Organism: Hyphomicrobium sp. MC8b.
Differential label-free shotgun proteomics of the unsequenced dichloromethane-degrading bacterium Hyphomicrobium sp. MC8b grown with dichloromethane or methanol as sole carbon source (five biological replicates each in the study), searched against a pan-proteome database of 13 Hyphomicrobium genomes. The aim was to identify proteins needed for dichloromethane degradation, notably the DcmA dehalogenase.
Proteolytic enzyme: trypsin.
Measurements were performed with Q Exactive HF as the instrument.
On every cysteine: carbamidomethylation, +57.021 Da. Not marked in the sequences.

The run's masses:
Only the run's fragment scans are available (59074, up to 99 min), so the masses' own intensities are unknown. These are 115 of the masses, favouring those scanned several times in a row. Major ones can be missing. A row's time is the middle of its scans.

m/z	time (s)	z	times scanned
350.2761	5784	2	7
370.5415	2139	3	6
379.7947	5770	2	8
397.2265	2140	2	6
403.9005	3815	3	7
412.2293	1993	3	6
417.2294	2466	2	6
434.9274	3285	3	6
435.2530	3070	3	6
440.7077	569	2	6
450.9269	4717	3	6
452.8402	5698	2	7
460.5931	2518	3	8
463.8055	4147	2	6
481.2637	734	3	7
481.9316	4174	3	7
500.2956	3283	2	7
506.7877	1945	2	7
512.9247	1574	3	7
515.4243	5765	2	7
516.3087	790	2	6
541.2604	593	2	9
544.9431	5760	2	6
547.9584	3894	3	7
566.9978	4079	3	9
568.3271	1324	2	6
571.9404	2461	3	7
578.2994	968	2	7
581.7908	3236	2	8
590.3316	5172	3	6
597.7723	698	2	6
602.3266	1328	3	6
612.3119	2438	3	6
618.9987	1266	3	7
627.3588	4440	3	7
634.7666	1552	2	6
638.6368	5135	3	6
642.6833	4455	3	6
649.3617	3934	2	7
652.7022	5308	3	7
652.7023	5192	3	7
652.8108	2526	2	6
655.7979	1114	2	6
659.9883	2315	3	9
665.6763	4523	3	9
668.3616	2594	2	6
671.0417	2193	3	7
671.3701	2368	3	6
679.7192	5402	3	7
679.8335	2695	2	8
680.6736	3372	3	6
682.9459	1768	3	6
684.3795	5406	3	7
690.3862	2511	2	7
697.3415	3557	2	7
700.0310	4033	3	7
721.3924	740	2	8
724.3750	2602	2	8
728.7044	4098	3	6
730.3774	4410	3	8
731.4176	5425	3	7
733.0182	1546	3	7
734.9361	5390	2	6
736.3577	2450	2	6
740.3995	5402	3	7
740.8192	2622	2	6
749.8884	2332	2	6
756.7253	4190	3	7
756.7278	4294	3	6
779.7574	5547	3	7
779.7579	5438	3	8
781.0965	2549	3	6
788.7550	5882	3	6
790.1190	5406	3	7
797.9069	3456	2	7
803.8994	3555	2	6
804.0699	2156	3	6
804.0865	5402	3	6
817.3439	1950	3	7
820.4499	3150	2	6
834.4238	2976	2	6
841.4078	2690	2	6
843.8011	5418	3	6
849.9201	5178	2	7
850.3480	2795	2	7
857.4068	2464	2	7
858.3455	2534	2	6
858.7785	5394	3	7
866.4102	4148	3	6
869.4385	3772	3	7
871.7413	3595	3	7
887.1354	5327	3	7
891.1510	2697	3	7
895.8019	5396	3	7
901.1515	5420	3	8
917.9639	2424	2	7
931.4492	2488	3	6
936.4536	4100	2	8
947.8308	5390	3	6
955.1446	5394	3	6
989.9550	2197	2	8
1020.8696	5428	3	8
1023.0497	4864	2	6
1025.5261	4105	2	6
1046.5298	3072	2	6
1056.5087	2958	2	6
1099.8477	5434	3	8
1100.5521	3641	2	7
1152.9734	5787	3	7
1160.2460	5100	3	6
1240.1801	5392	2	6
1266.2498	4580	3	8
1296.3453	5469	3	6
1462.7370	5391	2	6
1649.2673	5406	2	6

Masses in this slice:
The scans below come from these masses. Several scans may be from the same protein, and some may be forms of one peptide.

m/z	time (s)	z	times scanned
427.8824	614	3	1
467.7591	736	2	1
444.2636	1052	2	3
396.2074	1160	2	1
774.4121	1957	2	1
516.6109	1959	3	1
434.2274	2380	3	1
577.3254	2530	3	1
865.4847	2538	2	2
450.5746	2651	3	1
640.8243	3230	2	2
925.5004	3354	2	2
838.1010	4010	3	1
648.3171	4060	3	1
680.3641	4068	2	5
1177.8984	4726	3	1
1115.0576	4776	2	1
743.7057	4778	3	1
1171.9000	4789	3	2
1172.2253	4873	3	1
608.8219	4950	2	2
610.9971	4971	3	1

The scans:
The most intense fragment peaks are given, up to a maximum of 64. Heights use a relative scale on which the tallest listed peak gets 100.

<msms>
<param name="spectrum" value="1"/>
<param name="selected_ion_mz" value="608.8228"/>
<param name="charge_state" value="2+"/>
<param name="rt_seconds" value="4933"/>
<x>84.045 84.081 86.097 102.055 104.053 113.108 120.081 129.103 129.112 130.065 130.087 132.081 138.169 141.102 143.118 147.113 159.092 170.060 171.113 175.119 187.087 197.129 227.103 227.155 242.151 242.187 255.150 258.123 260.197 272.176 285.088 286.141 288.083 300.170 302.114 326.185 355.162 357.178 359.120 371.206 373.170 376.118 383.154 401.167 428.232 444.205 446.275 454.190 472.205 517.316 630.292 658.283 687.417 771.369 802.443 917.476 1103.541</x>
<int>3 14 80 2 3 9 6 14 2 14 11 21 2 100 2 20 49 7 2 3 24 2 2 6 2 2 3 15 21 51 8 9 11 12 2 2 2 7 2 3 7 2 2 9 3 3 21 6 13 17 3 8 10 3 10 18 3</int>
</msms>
Annotated peaks: 84.081 is imm K-NH3, 86.097 is imm L/I, 129.103 is y1-H2O, 130.087 is y1-NH3, 143.118 is internal GI-CO, 147.113 is y1, 159.092 is imm W, 171.113 is internal GI, 242.151 is internal GIA, 242.187 is y2-H2O, 258.123 is internal AW, 260.197 is y2, 272.176 is a2, 286.141 is internal DGI, 288.083 is internal DDG, 300.170 is b2, 302.114 is internal WD, 357.178 is internal DGIA, 371.206 is internal IAW, 401.167 is internal DDGI, 428.232 is internal GIAW, 446.275 is y3, 517.316 is y4, 687.417 is y6, 771.369 is b7, 802.443 is y7, 917.476 is y8, 1103.541 is y9
Assignment: LWDDGIAWLK [0.99]

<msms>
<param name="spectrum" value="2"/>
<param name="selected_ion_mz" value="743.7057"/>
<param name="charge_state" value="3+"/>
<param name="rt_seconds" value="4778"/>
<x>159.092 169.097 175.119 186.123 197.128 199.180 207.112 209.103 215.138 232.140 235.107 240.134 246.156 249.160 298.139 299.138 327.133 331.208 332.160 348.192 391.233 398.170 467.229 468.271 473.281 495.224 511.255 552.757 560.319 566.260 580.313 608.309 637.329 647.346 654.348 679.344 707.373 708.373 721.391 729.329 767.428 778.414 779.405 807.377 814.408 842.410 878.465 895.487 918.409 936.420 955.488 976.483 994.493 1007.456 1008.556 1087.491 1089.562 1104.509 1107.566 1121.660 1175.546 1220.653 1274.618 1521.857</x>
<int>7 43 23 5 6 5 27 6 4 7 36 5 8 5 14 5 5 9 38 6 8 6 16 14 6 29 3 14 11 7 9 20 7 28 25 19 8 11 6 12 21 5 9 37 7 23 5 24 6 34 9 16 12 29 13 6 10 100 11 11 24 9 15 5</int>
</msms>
Annotated peaks: 169.097 is internal PA, 175.119 is y1, 207.112 is a2, 235.107 is b2, 240.134 is internal APA, 246.156 is y2, 298.139 is internal PAE, 299.138 is internal YY-CO, 327.133 is internal YY, 332.160 is internal PAY, 348.192 is b3, 398.170 is internal AYY, 473.281 is y4, 495.224 is y9-H2O^2, 511.255 is internal AYYI, 552.757 is y10^2, 560.319 is y5, 608.309 is internal PAYYI, 647.346 is y6, 679.344 is b6, 707.373 is internal PAYYIV, 807.377 is y7, 814.408 is a7, 842.410 is b7, 918.409 is y8-H2O, 936.420 is y8, 955.488 is b8, 1007.456 is y9, 1087.491 is y10-NH3, 1104.509 is y10, 1175.546 is y11, 1274.618 is y12
Assignment: YALPAYYIVAPAECSSNLAR [0.99]
Probable co-eluting peptide: ITDAVHAAGGTILLQLWHVGR (3+, m/z 743.41): 215.138 is b2, 232.140 is y2, 331.208 is y3, 468.271 is y4, 637.329 is b6, 654.348 is y5, 767.428 is y6, 779.405 is b8, 895.487 is y7, 994.493 is b11, 1121.660 is y9

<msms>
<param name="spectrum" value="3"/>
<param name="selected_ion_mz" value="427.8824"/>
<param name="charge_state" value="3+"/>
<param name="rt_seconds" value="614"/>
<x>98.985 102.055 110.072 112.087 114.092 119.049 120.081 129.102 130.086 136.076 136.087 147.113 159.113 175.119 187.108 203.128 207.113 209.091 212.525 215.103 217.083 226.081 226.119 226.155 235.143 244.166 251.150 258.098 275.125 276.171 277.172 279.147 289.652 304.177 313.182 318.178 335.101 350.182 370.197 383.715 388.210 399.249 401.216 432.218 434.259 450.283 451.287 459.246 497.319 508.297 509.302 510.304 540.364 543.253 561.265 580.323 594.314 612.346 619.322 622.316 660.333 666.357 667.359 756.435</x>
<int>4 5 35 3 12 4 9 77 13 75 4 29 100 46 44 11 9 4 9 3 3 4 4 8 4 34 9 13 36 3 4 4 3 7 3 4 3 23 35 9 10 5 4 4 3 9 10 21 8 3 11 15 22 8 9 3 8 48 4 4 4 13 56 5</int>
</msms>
Annotated peaks: 102.055 is imm E, 110.072 is imm H, 129.102 is y1-H2O, 130.086 is y1-NH3, 136.076 is imm Y, 147.113 is y1, 275.125 is b2, 318.178 is y3, 370.197 is b3-H2O, 388.210 is b3, 432.218 is y4, 459.246 is b4, 543.253 is y5-H2O, 561.265 is y5, 594.314 is a5, 622.316 is b5, 660.333 is y6
Assignment: HHLAYVENGNK [0.99]

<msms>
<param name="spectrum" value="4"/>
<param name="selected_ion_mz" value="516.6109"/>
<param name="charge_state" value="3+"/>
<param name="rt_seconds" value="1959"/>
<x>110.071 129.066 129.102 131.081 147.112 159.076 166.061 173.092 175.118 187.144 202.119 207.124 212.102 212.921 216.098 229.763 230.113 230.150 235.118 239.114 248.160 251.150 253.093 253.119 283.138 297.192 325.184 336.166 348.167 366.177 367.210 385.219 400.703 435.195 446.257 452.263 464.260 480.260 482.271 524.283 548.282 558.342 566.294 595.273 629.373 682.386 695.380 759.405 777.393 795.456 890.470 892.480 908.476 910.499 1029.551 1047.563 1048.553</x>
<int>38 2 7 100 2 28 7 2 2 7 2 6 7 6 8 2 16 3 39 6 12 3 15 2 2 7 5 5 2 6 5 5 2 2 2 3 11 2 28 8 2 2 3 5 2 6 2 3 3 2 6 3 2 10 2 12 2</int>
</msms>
Annotated peaks: 110.071 is imm H, 129.066 is internal AG, 129.102 is y1-H2O, 131.081 is a2, 147.112 is y1, 159.076 is b2, 173.092 is internal AT, 207.124 is internal PH-CO, 212.102 is internal GAT-H2O, 216.098 is b3, 230.113 is internal GAT, 230.150 is y2-H2O, 235.118 is internal PH, 239.114 is internal HT, 248.160 is y2, 251.150 is internal IH, 253.093 is internal HD, 336.166 is internal PHT, 366.177 is internal IHD, 367.210 is y3-H2O, 385.219 is y3, 464.260 is y4-H2O, 482.271 is y4, 524.283 is y9^2, 682.386 is y6, 695.380 is y13^2, 892.480 is y8-H2O, 910.499 is y8, 1029.551 is y9-H2O, 1047.563 is y9
Assignment: SAGATIHDISLPHTK [0.99]

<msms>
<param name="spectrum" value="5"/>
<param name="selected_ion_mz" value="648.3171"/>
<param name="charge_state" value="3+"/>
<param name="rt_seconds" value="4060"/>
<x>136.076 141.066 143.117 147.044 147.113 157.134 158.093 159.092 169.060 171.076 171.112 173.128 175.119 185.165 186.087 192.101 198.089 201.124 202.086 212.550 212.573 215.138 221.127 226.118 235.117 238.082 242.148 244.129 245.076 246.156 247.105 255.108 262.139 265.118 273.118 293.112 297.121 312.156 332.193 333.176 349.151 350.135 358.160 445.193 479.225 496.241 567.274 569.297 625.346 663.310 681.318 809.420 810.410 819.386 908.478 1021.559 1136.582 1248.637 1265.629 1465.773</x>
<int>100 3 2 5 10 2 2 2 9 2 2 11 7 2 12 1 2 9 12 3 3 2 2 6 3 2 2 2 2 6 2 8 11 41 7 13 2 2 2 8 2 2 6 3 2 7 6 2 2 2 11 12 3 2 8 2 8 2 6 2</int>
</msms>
Annotated peaks: 136.076 is imm Y, 147.113 is y1, 158.093 is internal GQ-CO, 173.128 is internal SL-CO, 186.087 is internal GQ, 201.124 is internal SL, 244.129 is y2-H2O, 245.076 is internal ED, 255.108 is internal GQS-H2O, 262.139 is y2, 265.118 is a2, 273.118 is internal GQS, 293.112 is b2, 333.176 is y3, 349.151 is internal NAY, 350.135 is b3, 358.160 is internal LED, 445.193 is internal SLED, 496.241 is y4, 567.274 is y5, 663.310 is y6-H2O, 681.318 is y6, 809.420 is y7, 908.478 is y8, 1021.559 is y9, 1136.582 is y10, 1265.629 is y11, 1465.773 is y13
Assignment: YEGQSLEDIVKNAYADK [0.99]

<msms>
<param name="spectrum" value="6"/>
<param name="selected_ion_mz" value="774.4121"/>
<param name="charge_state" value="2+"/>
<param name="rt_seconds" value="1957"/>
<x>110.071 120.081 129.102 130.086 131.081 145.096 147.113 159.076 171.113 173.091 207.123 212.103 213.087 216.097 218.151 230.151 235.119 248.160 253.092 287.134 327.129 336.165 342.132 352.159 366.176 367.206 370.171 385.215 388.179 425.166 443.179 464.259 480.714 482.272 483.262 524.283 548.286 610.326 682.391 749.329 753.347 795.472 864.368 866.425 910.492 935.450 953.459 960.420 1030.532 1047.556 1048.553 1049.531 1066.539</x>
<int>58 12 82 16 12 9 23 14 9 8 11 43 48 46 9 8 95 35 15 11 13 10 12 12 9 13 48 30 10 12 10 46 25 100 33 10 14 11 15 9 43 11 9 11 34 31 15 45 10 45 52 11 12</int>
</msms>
The same neutral mass as scan 4, in a different charge state and at about the same time. Shared peaks include scan 4's y1, y2, y3, y4, y6, y8, y9 and y9^2.
Annotated peaks: 110.071 is imm H, 129.102 is y1-H2O, 130.086 is y1-NH3, 131.081 is a2, 145.096 is internal AT-CO, 147.113 is y1, 159.076 is b2, 173.091 is internal AT, 207.123 is internal PH-CO, 216.097 is b3, 230.151 is y2-H2O, 235.119 is internal PH, 248.160 is y2, 253.092 is internal HD, 287.134 is b4, 336.165 is internal PHT, 366.176 is internal IHD, 367.206 is y3-H2O, 370.171 is b5-H2O, 385.215 is y3, 388.179 is b5, 464.259 is y4-H2O, 482.272 is y4, 483.262 is b6-H2O, 524.283 is y9^2, 682.391 is y6, 753.347 is b8, 795.472 is y7, 866.425 is b9, 910.492 is y8, 935.450 is b10-H2O, 953.459 is b10, 1030.532 is y9-NH3, 1047.556 is y9, 1048.553 is b11-H2O, 1066.539 is b11
Assignment: SAGATIHDISLPHTK [0.99]

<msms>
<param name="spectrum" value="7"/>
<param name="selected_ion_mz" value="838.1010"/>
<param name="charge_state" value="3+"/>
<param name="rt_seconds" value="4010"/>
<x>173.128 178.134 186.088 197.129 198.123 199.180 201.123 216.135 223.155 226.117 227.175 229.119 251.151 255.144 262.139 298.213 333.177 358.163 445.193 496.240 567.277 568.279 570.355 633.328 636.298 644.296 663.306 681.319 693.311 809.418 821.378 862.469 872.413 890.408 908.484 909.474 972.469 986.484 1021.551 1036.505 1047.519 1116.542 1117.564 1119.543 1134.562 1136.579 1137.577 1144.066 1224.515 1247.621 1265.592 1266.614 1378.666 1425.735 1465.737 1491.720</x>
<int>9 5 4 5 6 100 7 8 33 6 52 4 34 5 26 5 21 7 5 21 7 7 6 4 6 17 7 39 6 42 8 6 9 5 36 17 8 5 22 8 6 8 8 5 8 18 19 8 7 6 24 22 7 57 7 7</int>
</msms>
Compared with scan 5, this peptide measures about 569.35 Da heavier. Recurring here: that scan's y3, y4, y5, y6, y7, y8, y9 and y10. Shifted by that mass: that scan's b2 to 862.469 (b8 here).
Annotated peaks: 173.128 is internal SL-CO, 186.088 is internal GQ, 198.123 is internal SK-H2O, 199.180 is a2, 201.123 is internal SL, 216.135 is internal SK, 227.175 is b2, 229.119 is internal DI, 262.139 is y2, 298.213 is b3, 333.177 is y3, 358.163 is internal LED, 445.193 is internal SLED, 496.240 is y4, 567.277 is y5, 570.355 is b6, 633.328 is y11^2, 663.306 is y6-H2O, 681.319 is y6, 809.418 is y7, 862.469 is b8, 908.484 is y8, 1021.551 is y9, 1117.564 is b11-NH3, 1134.562 is b11, 1136.579 is y10, 1137.577 is y10 iso1, 1247.621 is y11-H2O, 1465.737 is y13, 1491.720 is b14
Assignment: LLAGSKYEGQSLEDIVKNAYADK [0.99]

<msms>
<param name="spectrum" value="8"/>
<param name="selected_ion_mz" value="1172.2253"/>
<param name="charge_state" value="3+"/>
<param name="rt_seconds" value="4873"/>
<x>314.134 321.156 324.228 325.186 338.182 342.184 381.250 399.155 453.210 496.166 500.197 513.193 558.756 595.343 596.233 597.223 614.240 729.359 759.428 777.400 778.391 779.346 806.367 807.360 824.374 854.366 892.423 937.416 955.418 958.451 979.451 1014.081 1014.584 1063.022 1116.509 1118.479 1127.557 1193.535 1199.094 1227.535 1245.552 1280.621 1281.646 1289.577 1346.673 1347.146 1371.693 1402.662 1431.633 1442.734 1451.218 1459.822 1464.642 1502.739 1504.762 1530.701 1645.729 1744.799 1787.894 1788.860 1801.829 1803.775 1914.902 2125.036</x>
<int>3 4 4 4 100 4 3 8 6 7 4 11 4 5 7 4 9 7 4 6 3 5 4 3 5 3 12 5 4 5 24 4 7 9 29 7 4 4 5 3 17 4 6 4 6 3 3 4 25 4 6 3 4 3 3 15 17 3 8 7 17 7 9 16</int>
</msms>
Annotated peaks: 314.134 is b3, 321.156 is y2-NH3, 324.228 is internal PIL, 325.186 is internal NPL, 338.182 is y2, 342.184 is internal PLM, 381.250 is internal PILG, 453.210 is y3, 500.197 is b5, 513.193 is internal PN[Deamidated]GEN, 558.756 is y8^2, 595.343 is internal PILGVD, 596.233 is b6-H2O, 614.240 is b6, 729.359 is y5, 806.367 is b8-H2O, 824.374 is b8, 892.423 is y6, 937.416 is b9-H2O, 955.418 is b9, 979.451 is y7, 1063.022 is y17^2, 1116.509 is y8, 1118.479 is b10, 1199.094 is y20^2, 1227.535 is y9-H2O, 1245.552 is y9, 1280.621 is y21^2, 1431.633 is y10, 1451.218 is y24^2, 1530.701 is y11, 1645.729 is y12, 1744.799 is y13, 1801.829 is y14, 1914.902 is y15, 2125.036 is y17
Assignment: TPN[Deamidated]GENPLMYGSKPILGVDVWEHSYYIDYR [0.95]

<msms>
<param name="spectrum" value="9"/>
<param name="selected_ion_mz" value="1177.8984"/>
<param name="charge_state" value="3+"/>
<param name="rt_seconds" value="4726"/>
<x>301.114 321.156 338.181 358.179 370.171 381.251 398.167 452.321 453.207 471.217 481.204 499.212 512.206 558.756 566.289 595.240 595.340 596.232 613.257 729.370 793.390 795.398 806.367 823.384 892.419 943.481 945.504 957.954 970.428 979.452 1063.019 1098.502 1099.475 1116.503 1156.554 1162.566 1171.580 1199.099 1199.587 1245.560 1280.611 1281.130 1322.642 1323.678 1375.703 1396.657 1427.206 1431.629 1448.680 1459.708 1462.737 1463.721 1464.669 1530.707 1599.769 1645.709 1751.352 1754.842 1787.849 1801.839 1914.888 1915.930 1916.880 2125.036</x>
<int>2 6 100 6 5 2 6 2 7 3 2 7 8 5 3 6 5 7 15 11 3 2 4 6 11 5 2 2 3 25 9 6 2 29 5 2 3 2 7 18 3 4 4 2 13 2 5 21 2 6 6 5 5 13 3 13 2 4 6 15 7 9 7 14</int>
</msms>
Annotated peaks: 301.114 is internal NGE, 321.156 is y2-NH3, 338.181 is y2, 358.179 is internal PLM[Oxidation], 370.171 is b4, 381.251 is internal PILG, 398.167 is internal PNGE, 452.321 is internal KPIL, 453.207 is y3, 471.217 is a5, 481.204 is b5-H2O, 499.212 is b5, 512.206 is internal PNGEN, 558.756 is y8^2, 566.289 is y4, 595.240 is b6-H2O, 595.340 is internal PILGVD, 596.232 is b6-NH3, 613.257 is b6, 795.398 is a8, 806.367 is b8-NH3, 823.384 is b8, 892.419 is y6, 957.954 is y15^2, 970.428 is b9, 979.452 is y7, 1063.019 is y17^2, 1098.502 is y8-H2O, 1099.475 is y8-NH3, 1116.503 is y8, 1199.099 is y20^2, 1245.560 is y9, 1280.611 is y21^2, 1431.629 is y10, 1530.707 is y11, 1645.709 is y12, 1801.839 is y14, 1914.888 is y15, 2125.036 is y17
Assignment: TPNGENPLM[Oxidation]YGSKPILGVDVWEHSYYIDYR isolated at M+2 [0.98]

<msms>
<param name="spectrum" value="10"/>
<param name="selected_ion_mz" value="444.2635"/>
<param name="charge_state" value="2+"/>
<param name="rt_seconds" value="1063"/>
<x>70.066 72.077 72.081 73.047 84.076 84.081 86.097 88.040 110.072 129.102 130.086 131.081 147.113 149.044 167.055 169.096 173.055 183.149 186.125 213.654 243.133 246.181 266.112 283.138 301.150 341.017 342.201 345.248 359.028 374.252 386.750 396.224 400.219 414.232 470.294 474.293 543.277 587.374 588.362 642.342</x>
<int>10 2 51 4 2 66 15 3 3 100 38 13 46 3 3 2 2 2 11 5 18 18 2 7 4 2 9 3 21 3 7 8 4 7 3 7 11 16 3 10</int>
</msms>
Annotated peaks: 72.081 is imm V, 84.081 is imm K-NH3, 86.097 is imm L/I, 88.040 is a1, 129.102 is y1-H2O, 130.086 is y1-NH3, 147.113 is y1, 173.055 is b2, 186.125 is internal GK, 243.133 is internal LE, 246.181 is y2, 283.138 is b3-H2O, 301.150 is b3, 342.201 is internal LEV, 345.248 is y3, 386.750 is y7^2, 396.224 is b4-H2O, 414.232 is b4, 470.294 is internal KLEV, 474.293 is y4, 543.277 is b5, 587.374 is y5, 642.342 is b6
Assignment: DGKLEVVK [0.99]

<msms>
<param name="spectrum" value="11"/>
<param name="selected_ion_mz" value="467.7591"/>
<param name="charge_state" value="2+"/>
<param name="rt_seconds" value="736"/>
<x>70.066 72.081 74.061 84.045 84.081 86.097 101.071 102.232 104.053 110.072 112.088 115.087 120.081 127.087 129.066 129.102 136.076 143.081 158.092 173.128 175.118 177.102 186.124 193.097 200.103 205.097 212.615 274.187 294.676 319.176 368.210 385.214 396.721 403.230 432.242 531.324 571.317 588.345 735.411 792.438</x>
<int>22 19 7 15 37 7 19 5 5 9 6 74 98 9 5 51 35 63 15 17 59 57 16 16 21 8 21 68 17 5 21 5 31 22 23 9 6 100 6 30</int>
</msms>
Annotated peaks: 72.081 is imm V, 84.045 is imm E-H2O, 84.081 is imm K-NH3, 101.071 is internal AG-CO, 112.088 is imm R-NH3, 115.087 is a2, 120.081 is imm F, 129.066 is internal AG, 143.081 is b2, 158.092 is y1-NH3, 175.118 is y1, 177.102 is internal GF-CO, 186.124 is internal GK, 200.103 is b3, 205.097 is internal GF, 274.187 is y2, 294.676 is y5^2, 368.210 is y6^2, 396.721 is y7^2, 403.230 is y3, 432.242 is y8^2, 531.324 is y4, 571.317 is y5-NH3, 588.345 is y5, 735.411 is y6, 792.438 is y7
Assignment: AAGFGKEVR [0.99]

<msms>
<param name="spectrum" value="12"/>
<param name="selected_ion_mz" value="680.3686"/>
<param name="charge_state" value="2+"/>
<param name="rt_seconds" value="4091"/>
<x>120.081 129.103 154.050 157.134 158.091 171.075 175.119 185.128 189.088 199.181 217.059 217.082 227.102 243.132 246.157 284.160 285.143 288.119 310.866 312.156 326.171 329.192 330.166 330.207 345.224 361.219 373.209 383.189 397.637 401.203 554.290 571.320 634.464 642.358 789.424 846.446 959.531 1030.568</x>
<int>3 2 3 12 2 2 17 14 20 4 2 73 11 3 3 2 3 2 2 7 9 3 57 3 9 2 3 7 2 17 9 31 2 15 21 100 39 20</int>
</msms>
Annotated peaks: 157.134 is internal AL-CO, 158.091 is y1-NH3, 175.119 is y1, 185.128 is internal AL, 189.088 is internal TD-CO, 217.082 is internal TD, 288.119 is internal TDA, 312.156 is b3-H2O, 330.166 is b3, 373.209 is a4, 383.189 is b4-H2O, 401.203 is b4, 789.424 is y6, 846.446 is y7, 959.531 is y8, 1030.568 is y9
Assignment: ITDALGRTEEVR [0.80] or another sequence or form [0.20]

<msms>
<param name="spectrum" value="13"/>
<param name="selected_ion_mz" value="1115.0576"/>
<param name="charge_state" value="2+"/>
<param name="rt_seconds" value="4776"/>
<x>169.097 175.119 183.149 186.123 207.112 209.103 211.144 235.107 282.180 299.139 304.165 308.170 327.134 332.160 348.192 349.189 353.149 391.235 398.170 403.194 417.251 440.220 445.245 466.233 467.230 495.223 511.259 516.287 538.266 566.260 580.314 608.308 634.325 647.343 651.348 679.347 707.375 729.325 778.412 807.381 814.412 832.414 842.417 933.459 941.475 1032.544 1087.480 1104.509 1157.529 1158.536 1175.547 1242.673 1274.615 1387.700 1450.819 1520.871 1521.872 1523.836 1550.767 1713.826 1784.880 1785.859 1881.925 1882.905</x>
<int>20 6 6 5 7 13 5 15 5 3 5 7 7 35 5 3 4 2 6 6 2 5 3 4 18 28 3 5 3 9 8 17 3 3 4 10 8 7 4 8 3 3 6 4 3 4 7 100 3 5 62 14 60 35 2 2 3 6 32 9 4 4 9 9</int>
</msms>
Same neutral mass as scan 2, at another charge and at about the same time. Recurring here: that scan's b6, b7, y1, y6, y7, y10, y11 and y12.
Annotated peaks: 169.097 is internal PA, 175.119 is y1, 183.149 is internal LP-CO, 207.112 is a2, 211.144 is internal LP, 235.107 is b2, 282.180 is internal ALP, 299.139 is internal YY-CO, 327.134 is internal YY, 332.160 is internal PAY, 348.192 is b3, 398.170 is internal AYY, 417.251 is a4, 440.220 is internal YYI, 445.245 is b4, 495.223 is internal PAYY, 511.259 is internal AYYI, 516.287 is b5, 608.308 is internal PAYYI, 647.343 is y6, 651.348 is a6, 679.347 is b6, 707.375 is internal PAYYIV, 807.381 is y7, 814.412 is a7, 842.417 is b7, 1087.480 is y10-NH3, 1104.509 is y10, 1157.529 is y11-H2O, 1175.547 is y11, 1274.615 is y12, 1387.700 is y13, 1550.767 is y14, 1713.826 is y15, 1784.880 is y16, 1881.925 is y17
Assignment: YALPAYYIVAPAECSSNLAR [0.99]

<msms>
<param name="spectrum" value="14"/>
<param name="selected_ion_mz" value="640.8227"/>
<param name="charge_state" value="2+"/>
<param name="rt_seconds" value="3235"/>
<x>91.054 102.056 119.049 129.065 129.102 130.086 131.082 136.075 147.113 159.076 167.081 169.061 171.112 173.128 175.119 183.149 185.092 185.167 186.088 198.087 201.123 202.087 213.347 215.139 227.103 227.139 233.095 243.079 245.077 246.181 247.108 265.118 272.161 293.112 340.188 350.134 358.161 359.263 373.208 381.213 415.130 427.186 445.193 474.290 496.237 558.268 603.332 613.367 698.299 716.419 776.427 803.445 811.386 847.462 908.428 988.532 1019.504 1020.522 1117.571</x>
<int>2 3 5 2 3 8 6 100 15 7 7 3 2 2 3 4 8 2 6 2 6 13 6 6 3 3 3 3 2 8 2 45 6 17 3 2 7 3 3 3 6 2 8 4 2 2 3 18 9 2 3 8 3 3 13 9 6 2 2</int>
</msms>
Against scan 5, this peptide measures about 662.30 Da lighter. Recurring here: that scan's b2, b3 and y1. Shifted by that mass: that scan's y8 to 246.181 (y2 here), y9 to 359.263 (y3 here), y10 to 474.290 (y4 here), y11 to 603.332 (y5 here).
Annotated peaks: 102.056 is imm E, 129.102 is y1-H2O, 130.086 is y1-NH3, 136.075 is imm Y, 147.113 is y1, 173.128 is internal SL-CO, 186.088 is internal GQ, 201.123 is internal SL, 245.077 is internal ED, 246.181 is y2, 265.118 is a2, 293.112 is b2, 350.134 is b3, 358.161 is internal LED, 359.263 is y3, 445.193 is internal SLED, 474.290 is y4, 603.332 is y5, 716.419 is y6, 803.445 is y7, 988.532 is y9, 1117.571 is y10
Assignment: YEGQSLEDIVK [0.99]

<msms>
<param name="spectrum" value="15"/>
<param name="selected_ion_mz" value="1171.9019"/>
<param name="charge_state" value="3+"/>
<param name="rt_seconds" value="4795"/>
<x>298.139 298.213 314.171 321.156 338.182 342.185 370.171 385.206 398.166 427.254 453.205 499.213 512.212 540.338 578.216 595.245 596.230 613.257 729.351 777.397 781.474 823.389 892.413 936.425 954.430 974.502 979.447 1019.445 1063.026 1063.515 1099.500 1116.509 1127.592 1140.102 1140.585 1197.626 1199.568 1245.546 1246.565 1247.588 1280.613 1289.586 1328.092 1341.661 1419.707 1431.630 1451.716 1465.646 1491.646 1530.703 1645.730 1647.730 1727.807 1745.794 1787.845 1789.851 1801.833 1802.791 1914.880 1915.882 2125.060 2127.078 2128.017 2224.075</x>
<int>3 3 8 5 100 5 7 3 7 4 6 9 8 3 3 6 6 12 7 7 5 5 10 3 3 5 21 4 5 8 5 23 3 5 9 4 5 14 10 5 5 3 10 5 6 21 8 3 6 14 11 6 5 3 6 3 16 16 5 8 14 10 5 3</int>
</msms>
Compared with scan 8, the neutral mass is about 0.97 Da lighter. Shared peaks include that scan's y10, y11, y12, y14, y15, y17, y17^2 and y21^2. Moved by the same mass: that scan's b6 to 613.257, b8 to 823.389, b9 to 954.430.
Annotated peaks: 314.171 is internal VDV, 321.156 is y2-NH3, 338.182 is y2, 342.185 is internal PLM, 370.171 is b4, 385.206 is internal LGVD, 398.166 is internal PNGE, 453.205 is y3, 499.213 is b5, 595.245 is b6-H2O, 596.230 is b6-NH3, 613.257 is b6, 729.351 is y5, 823.389 is b8, 892.413 is y6, 936.425 is b9-H2O, 954.430 is b9, 979.447 is y7, 1063.026 is y17^2, 1099.500 is b10-H2O, 1116.509 is y8, 1199.568 is b22^2, 1245.546 is y9, 1280.613 is y21^2, 1431.630 is y10, 1530.703 is y11, 1645.730 is y12, 1801.833 is y14, 1914.880 is y15, 1915.882 is y15 iso1, 2125.060 is y17
Assignment: TPNGENPLMYGSKPILGVDVWEHSYYIDYR [0.99]

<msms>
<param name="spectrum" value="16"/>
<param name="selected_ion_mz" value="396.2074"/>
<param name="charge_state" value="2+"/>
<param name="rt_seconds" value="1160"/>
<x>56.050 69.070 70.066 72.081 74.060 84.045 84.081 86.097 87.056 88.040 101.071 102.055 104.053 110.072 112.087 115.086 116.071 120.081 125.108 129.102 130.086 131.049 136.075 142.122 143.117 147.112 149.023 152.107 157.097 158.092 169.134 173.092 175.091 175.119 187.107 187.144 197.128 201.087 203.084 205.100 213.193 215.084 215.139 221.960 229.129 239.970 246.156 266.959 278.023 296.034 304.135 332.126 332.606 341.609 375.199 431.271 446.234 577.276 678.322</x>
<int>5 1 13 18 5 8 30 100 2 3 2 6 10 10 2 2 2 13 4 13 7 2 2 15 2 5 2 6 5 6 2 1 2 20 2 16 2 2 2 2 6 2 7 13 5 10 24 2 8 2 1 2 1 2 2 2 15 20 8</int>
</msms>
Annotated peaks: 74.060 is imm T, 84.045 is imm E-H2O, 86.097 is imm L/I, 102.055 is imm E, 104.053 is imm M, 112.087 is imm R-NH3, 158.092 is y1-NH3, 173.092 is internal AE-CO, 175.091 is internal MA-CO, 175.119 is y1, 187.144 is a2, 197.128 is b2-H2O, 201.087 is internal AE, 203.084 is internal MA, 215.139 is b2, 229.129 is y2-NH3, 246.156 is y2, 332.126 is internal MAE, 375.199 is y3, 446.234 is y4, 577.276 is y5, 678.322 is y6
Assignment: LTMAEAR [0.99]

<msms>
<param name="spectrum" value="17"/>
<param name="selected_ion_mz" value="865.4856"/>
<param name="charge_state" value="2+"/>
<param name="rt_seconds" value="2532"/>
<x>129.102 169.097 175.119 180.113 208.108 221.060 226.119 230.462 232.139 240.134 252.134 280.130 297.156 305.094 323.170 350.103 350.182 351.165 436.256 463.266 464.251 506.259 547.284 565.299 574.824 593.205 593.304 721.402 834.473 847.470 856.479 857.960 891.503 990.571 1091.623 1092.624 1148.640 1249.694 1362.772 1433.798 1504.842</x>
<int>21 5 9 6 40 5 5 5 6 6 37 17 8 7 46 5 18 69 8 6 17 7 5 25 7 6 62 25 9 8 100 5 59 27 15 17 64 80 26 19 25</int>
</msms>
Annotated peaks: 169.097 is internal PA, 175.119 is y1, 208.108 is b2-H2O, 226.119 is b2, 232.139 is y2, 240.134 is internal PAA, 280.130 is b3-NH3, 297.156 is b3, 350.182 is b4-H2O, 351.165 is b4-NH3, 463.266 is b5-H2O, 464.251 is b5-NH3, 565.299 is b6-NH3, 574.824 is y11^2, 593.304 is y5, 721.402 is y6, 834.473 is y7, 856.479 is precursor-H2O^2, 891.503 is y8, 990.571 is y9, 1091.623 is y10, 1092.624 is y10 iso1, 1148.640 is y11, 1249.694 is y12, 1362.772 is y13, 1433.798 is y14, 1504.842 is y15
Assignment: QPAALTGTVGIKPTYGR [0.99]

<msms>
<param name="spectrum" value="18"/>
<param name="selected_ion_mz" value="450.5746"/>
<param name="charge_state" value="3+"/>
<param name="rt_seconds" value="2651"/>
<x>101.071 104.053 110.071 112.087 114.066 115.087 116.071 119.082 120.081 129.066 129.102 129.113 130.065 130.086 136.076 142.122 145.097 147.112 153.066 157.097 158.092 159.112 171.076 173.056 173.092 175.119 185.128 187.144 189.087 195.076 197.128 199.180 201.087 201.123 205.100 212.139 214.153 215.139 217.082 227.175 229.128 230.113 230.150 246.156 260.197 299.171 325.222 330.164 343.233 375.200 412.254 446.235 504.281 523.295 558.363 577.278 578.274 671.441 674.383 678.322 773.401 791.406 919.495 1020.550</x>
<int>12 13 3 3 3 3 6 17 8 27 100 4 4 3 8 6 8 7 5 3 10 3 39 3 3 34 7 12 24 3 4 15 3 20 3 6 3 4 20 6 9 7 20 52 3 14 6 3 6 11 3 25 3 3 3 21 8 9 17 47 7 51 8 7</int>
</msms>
Relative to scan 16, the neutral mass is about 558.30 Da heavier. The peaks in common include that scan's y1, y2, y3, y4, y5 and y6.
Annotated peaks: 104.053 is imm M, 112.087 is imm R-NH3, 129.113 is imm R, 158.092 is y1-NH3, 173.092 is internal AE-CO, 175.119 is y1, 187.144 is internal LT-CO, 189.087 is a2, 197.128 is internal LT-H2O, 201.087 is internal AE, 212.139 is internal TK-H2O, 215.139 is internal LT, 217.082 is b2, 229.128 is y2-NH3, 230.150 is internal TK, 246.156 is y2, 325.222 is internal LTK-H2O, 330.164 is b3, 343.233 is internal LTK, 375.200 is y3, 446.235 is y4, 577.278 is y5, 678.322 is y6, 773.401 is y7-H2O, 791.406 is y7, 919.495 is y8, 1020.550 is y9
Assignment: TDLTKLTMAEAR [0.99]

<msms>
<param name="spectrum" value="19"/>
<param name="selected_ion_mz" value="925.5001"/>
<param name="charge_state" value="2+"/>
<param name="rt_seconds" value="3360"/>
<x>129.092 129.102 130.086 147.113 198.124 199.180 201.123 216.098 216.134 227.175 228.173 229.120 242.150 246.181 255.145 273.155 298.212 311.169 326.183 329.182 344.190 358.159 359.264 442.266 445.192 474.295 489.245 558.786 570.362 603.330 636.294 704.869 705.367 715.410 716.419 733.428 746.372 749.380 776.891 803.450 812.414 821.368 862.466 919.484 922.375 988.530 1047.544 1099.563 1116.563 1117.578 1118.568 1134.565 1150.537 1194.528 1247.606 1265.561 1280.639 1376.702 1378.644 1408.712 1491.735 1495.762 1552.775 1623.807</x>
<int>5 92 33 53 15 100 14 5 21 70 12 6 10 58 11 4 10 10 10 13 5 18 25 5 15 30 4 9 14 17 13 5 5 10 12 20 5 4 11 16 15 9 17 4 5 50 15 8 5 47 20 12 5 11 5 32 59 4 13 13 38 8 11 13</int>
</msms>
Against scan 14, the neutral mass is about 569.35 Da heavier. The peaks in common include that scan's y2, y3, y4, y5, y6, y7, y9 and y10. Moved by the same mass: that scan's b2 to 862.466 (b8 here), b3 to 919.484 (b9 here).
Annotated peaks: 129.102 is y1-H2O, 130.086 is y1-NH3, 147.113 is y1, 198.124 is internal SK-H2O, 199.180 is a2, 201.123 is internal SL, 216.098 is internal QS, 216.134 is internal SK, 227.175 is b2, 229.120 is internal DI, 242.150 is internal LAG, 246.181 is y2, 255.145 is internal GSK-H2O, 273.155 is internal GSK, 298.212 is b3, 311.169 is internal QSL-H2O, 329.182 is internal QSL, 344.190 is internal AGSK, 358.159 is internal LED, 359.264 is y3, 442.266 is b5, 445.192 is internal SLED, 474.295 is y4, 558.786 is b11-H2O^2, 570.362 is b6, 603.330 is y5, 704.869 is y12^2, 705.367 is y12^2 iso1, 715.410 is b7-H2O, 716.419 is y6, 733.428 is b7, 746.372 is b14^2, 776.891 is y14^2, 803.450 is y7, 812.414 is y15^2, 862.466 is b8, 919.484 is b9, 988.530 is y9, 1047.544 is b10, 1099.563 is y10-H2O, 1116.563 is b11-H2O, 1117.578 is y10, 1134.565 is b11, 1280.639 is y11, 1376.702 is b13, 1491.735 is b14, 1495.762 is y13, 1552.775 is y14, 1623.807 is y15
Assignment: LLAGSKYEGQSLEDIVK [0.99]

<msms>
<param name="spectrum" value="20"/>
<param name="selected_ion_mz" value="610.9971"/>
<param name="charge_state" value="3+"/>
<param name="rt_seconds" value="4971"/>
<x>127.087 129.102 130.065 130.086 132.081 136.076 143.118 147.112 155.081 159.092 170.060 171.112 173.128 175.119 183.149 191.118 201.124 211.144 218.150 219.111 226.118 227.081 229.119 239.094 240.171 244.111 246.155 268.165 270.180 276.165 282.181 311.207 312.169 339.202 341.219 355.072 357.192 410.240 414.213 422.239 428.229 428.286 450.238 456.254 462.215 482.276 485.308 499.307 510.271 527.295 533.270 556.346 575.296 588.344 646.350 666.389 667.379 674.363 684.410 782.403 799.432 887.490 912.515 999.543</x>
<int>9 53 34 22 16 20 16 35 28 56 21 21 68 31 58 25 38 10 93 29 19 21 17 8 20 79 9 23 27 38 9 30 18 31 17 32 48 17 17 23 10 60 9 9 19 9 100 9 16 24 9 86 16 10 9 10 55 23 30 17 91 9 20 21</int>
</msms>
Annotated peaks: 127.087 is internal GP-CO, 129.102 is y1-H2O, 130.086 is y1-NH3, 143.118 is internal GI-CO, 147.112 is y1, 155.081 is internal GP, 159.092 is imm W, 171.112 is internal GI, 183.149 is internal PI-CO, 191.118 is internal AF-CO, 201.124 is y2-NH3, 211.144 is internal PI, 218.150 is y2, 219.111 is internal AF, 226.118 is internal AGP, 229.119 is internal LD, 244.111 is b2, 268.165 is internal GPI, 270.180 is internal GIV, 282.181 is internal PIA, 339.202 is internal AGPI, 341.219 is internal GIVA, 357.192 is b3, 428.286 is y4, 456.254 is b4, 485.308 is y5, 527.295 is b5, 556.346 is y6, 667.379 is y7-NH3, 674.363 is b6, 684.410 is y7, 782.403 is y8-NH3, 799.432 is y8, 912.515 is y9, 999.543 is y10
Assignment: WGIVAFASSLDQAGPIAK [0.99]

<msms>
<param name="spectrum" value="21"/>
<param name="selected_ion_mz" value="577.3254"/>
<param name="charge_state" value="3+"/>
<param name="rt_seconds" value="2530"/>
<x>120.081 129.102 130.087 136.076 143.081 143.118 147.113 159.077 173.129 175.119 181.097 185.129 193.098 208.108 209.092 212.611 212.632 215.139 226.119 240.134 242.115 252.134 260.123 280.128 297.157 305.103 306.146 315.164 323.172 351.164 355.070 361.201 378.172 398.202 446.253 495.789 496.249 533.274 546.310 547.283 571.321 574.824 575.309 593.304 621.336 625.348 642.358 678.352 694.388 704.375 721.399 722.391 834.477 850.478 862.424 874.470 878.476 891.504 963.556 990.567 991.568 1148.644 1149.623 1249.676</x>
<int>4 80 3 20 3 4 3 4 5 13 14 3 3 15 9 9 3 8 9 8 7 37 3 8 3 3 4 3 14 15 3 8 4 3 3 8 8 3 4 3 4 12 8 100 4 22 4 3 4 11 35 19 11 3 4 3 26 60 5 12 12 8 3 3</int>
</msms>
The same neutral mass as scan 17, in a different charge state and at about the same time. The peaks in common include that scan's y5, y6, y7, y8, y9, y11, y11^2 and y12.
Annotated peaks: 136.076 is imm Y, 143.081 is internal AA, 159.077 is internal TG, 175.119 is y1, 185.129 is internal AL, 208.108 is b2-H2O, 209.092 is b2-NH3, 215.139 is internal LT, 226.119 is b2, 240.134 is internal PAA, 242.115 is internal TGT-H2O, 260.123 is internal TGT, 280.128 is b3-NH3, 297.157 is b3, 315.164 is internal GTVG, 351.164 is b4-NH3, 361.201 is y6^2, 378.172 is y3-NH3, 446.253 is y8^2, 495.789 is y9^2, 496.249 is y4, 546.310 is y10^2, 571.321 is precursor-H2O^3, 574.824 is y11^2, 593.304 is y5, 621.336 is b7-H2O, 625.348 is y12^2, 704.375 is y6-NH3, 721.399 is y6, 722.391 is b8-H2O, 834.477 is y7, 874.470 is y8-NH3, 878.476 is b10-H2O, 891.504 is y8, 990.567 is y9, 991.568 is b11-H2O, 1148.644 is y11, 1249.676 is y12
Assignment: QPAALTGTVGIKPTYGR [0.99]

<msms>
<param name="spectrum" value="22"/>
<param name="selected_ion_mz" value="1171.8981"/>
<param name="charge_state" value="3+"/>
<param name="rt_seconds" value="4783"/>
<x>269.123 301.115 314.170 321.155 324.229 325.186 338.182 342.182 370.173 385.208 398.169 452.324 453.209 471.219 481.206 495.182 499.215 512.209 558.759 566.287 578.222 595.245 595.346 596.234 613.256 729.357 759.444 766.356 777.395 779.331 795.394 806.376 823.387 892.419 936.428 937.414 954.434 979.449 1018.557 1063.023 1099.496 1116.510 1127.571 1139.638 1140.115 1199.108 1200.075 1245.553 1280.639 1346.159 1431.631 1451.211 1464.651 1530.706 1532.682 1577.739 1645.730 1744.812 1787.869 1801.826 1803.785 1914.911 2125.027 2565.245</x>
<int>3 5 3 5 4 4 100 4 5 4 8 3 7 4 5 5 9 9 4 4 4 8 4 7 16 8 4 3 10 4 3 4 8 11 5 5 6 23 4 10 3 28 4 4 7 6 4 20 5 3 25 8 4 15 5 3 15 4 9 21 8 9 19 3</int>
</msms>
The same precursor as scan 15 and at about the same time. The peaks in common include scan 15's y10, y11, y12, y14, y15, y17, y17^2 and y21^2.
Annotated peaks: 269.123 is internal PNG, 301.115 is internal NGE, 314.170 is internal VDV, 321.155 is y2-NH3, 324.229 is internal PIL, 325.186 is internal NPL, 338.182 is y2, 342.182 is internal PLM, 370.173 is b4, 385.208 is internal LGVD, 398.169 is internal PNGE, 452.324 is internal KPIL, 453.209 is y3, 471.219 is a5, 481.206 is b5-H2O, 499.215 is b5, 512.209 is internal PNGEN, 558.759 is y8^2, 566.287 is y4, 595.245 is b6-H2O, 595.346 is internal PILGVD, 596.234 is b6-NH3, 613.256 is b6, 729.357 is y5, 795.394 is a8, 806.376 is b8-NH3, 823.387 is b8, 892.419 is y6, 936.428 is b9-H2O, 937.414 is b9-NH3, 954.434 is b9, 979.449 is y7, 1063.023 is y17^2, 1099.496 is b10-H2O, 1116.510 is y8, 1199.108 is y20^2, 1245.553 is y9, 1280.639 is y21^2, 1346.159 is y22^2, 1431.631 is y10, 1451.211 is y24^2, 1530.706 is y11, 1645.730 is y12, 1744.812 is y13, 1801.826 is y14, 1914.911 is y15, 2125.027 is y17
Assignment: TPNGENPLMYGSKPILGVDVWEHSYYIDYR [0.99]

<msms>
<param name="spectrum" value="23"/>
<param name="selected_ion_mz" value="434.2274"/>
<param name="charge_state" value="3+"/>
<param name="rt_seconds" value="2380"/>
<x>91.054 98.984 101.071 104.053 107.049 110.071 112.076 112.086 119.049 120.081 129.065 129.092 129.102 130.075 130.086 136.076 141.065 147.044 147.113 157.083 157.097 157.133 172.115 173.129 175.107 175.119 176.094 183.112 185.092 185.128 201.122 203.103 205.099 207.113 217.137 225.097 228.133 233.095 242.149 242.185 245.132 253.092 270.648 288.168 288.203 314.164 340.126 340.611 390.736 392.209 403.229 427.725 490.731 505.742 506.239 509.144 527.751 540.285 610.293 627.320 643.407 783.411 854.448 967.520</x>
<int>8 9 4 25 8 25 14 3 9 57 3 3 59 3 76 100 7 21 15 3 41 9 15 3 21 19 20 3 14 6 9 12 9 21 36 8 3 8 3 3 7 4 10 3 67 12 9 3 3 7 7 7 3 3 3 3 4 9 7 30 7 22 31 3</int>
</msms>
Annotated peaks: 104.053 is imm M, 110.071 is imm H, 112.086 is imm R-NH3, 175.107 is a2, 175.119 is y1, 185.092 is b2-H2O, 203.103 is b2, 228.133 is internal AGV, 242.149 is internal LAG, 270.648 is y4^2, 288.203 is y2, 314.164 is y5^2, 340.126 is internal SHD, 392.209 is y7^2, 403.229 is y3, 427.725 is y8^2, 540.285 is y4, 610.293 is y5-NH3, 627.320 is y5, 783.411 is y7, 854.448 is y8
Assignment: TTMLAGVSHDLR [0.99]

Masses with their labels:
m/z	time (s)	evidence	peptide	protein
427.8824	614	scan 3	HHLAYVENGNK	Superoxide dismutase (A0A1I7MY84)
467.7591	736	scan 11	AAGFGKEVR	a variant or close relative of gatA
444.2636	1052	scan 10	DGKLEVVK	Superoxide dismutase (A0A1I7MY84)
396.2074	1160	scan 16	LTMAEAR	gatA
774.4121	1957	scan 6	SAGATIHDISLPHTK	gatA
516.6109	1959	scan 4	SAGATIHDISLPHTK	gatA
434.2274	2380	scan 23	TTMLAGVSHDLR	histidine kinase (A0A1I7MYN9)
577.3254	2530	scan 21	QPAALTGTVGIKPTYGR	gatA
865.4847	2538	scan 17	QPAALTGTVGIKPTYGR	gatA
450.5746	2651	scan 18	TDLTKLTMAEAR	gatA
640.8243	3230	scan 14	YEGQSLEDIVK	Superoxide dismutase (A0A1I7MY84)
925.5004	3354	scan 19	LLAGSKYEGQSLEDIVK	Superoxide dismutase (A0A1I7MY84)
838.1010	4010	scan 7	LLAGSKYEGQSLEDIVKNAYADK	Superoxide dismutase (A0A1I7MY84)
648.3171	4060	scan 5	YEGQSLEDIVKNAYADK	Superoxide dismutase (A0A1I7MY84)
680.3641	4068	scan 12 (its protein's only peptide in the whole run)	ITDALGRTEEVR (uncertain)	apaG, if the peptide is right (rests on one peptide)
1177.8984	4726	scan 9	TPNGENPLM[Oxidation]YGSKPILGVDVWEHSYYIDYR isolated at M+2	Superoxide dismutase (A0A1I7MY84)
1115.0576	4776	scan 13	YALPAYYIVAPAECSSNLAR	gatA
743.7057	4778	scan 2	YALPAYYIVAPAECSSNLAR	gatA
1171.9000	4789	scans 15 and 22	TPNGENPLMYGSKPILGVDVWEHSYYIDYR	Superoxide dismutase (A0A1I7MY84)
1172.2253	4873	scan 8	TPN[Deamidated]GENPLMYGSKPILGVDVWEHSYYIDYR	Superoxide dismutase (A0A1I7MY84)
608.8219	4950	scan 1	LWDDGIAWLK	gatA
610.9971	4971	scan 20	WGIVAFASSLDQAGPIAK	a variant or close relative of gatA

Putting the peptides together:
- Scans 1, 2, 4, 6, 11, 13, 16, 17, 18, 20 and 21: 8 peptides of Glutamyl-tRNA(Gln) amidotransferase subunit A (gatA, A0A1I7N152, Hyphomicrobium facile) or of its close relatives.
- Scans 3, 5, 7, 8, 9, 10, 14, 15, 19 and 22: 7 peptides of Superoxide dismutase (SAMN04488557_0734, A0A1I7MY84, Hyphomicrobium facile). These scans cover residues 31-64 and 134-171 of its 196 residues.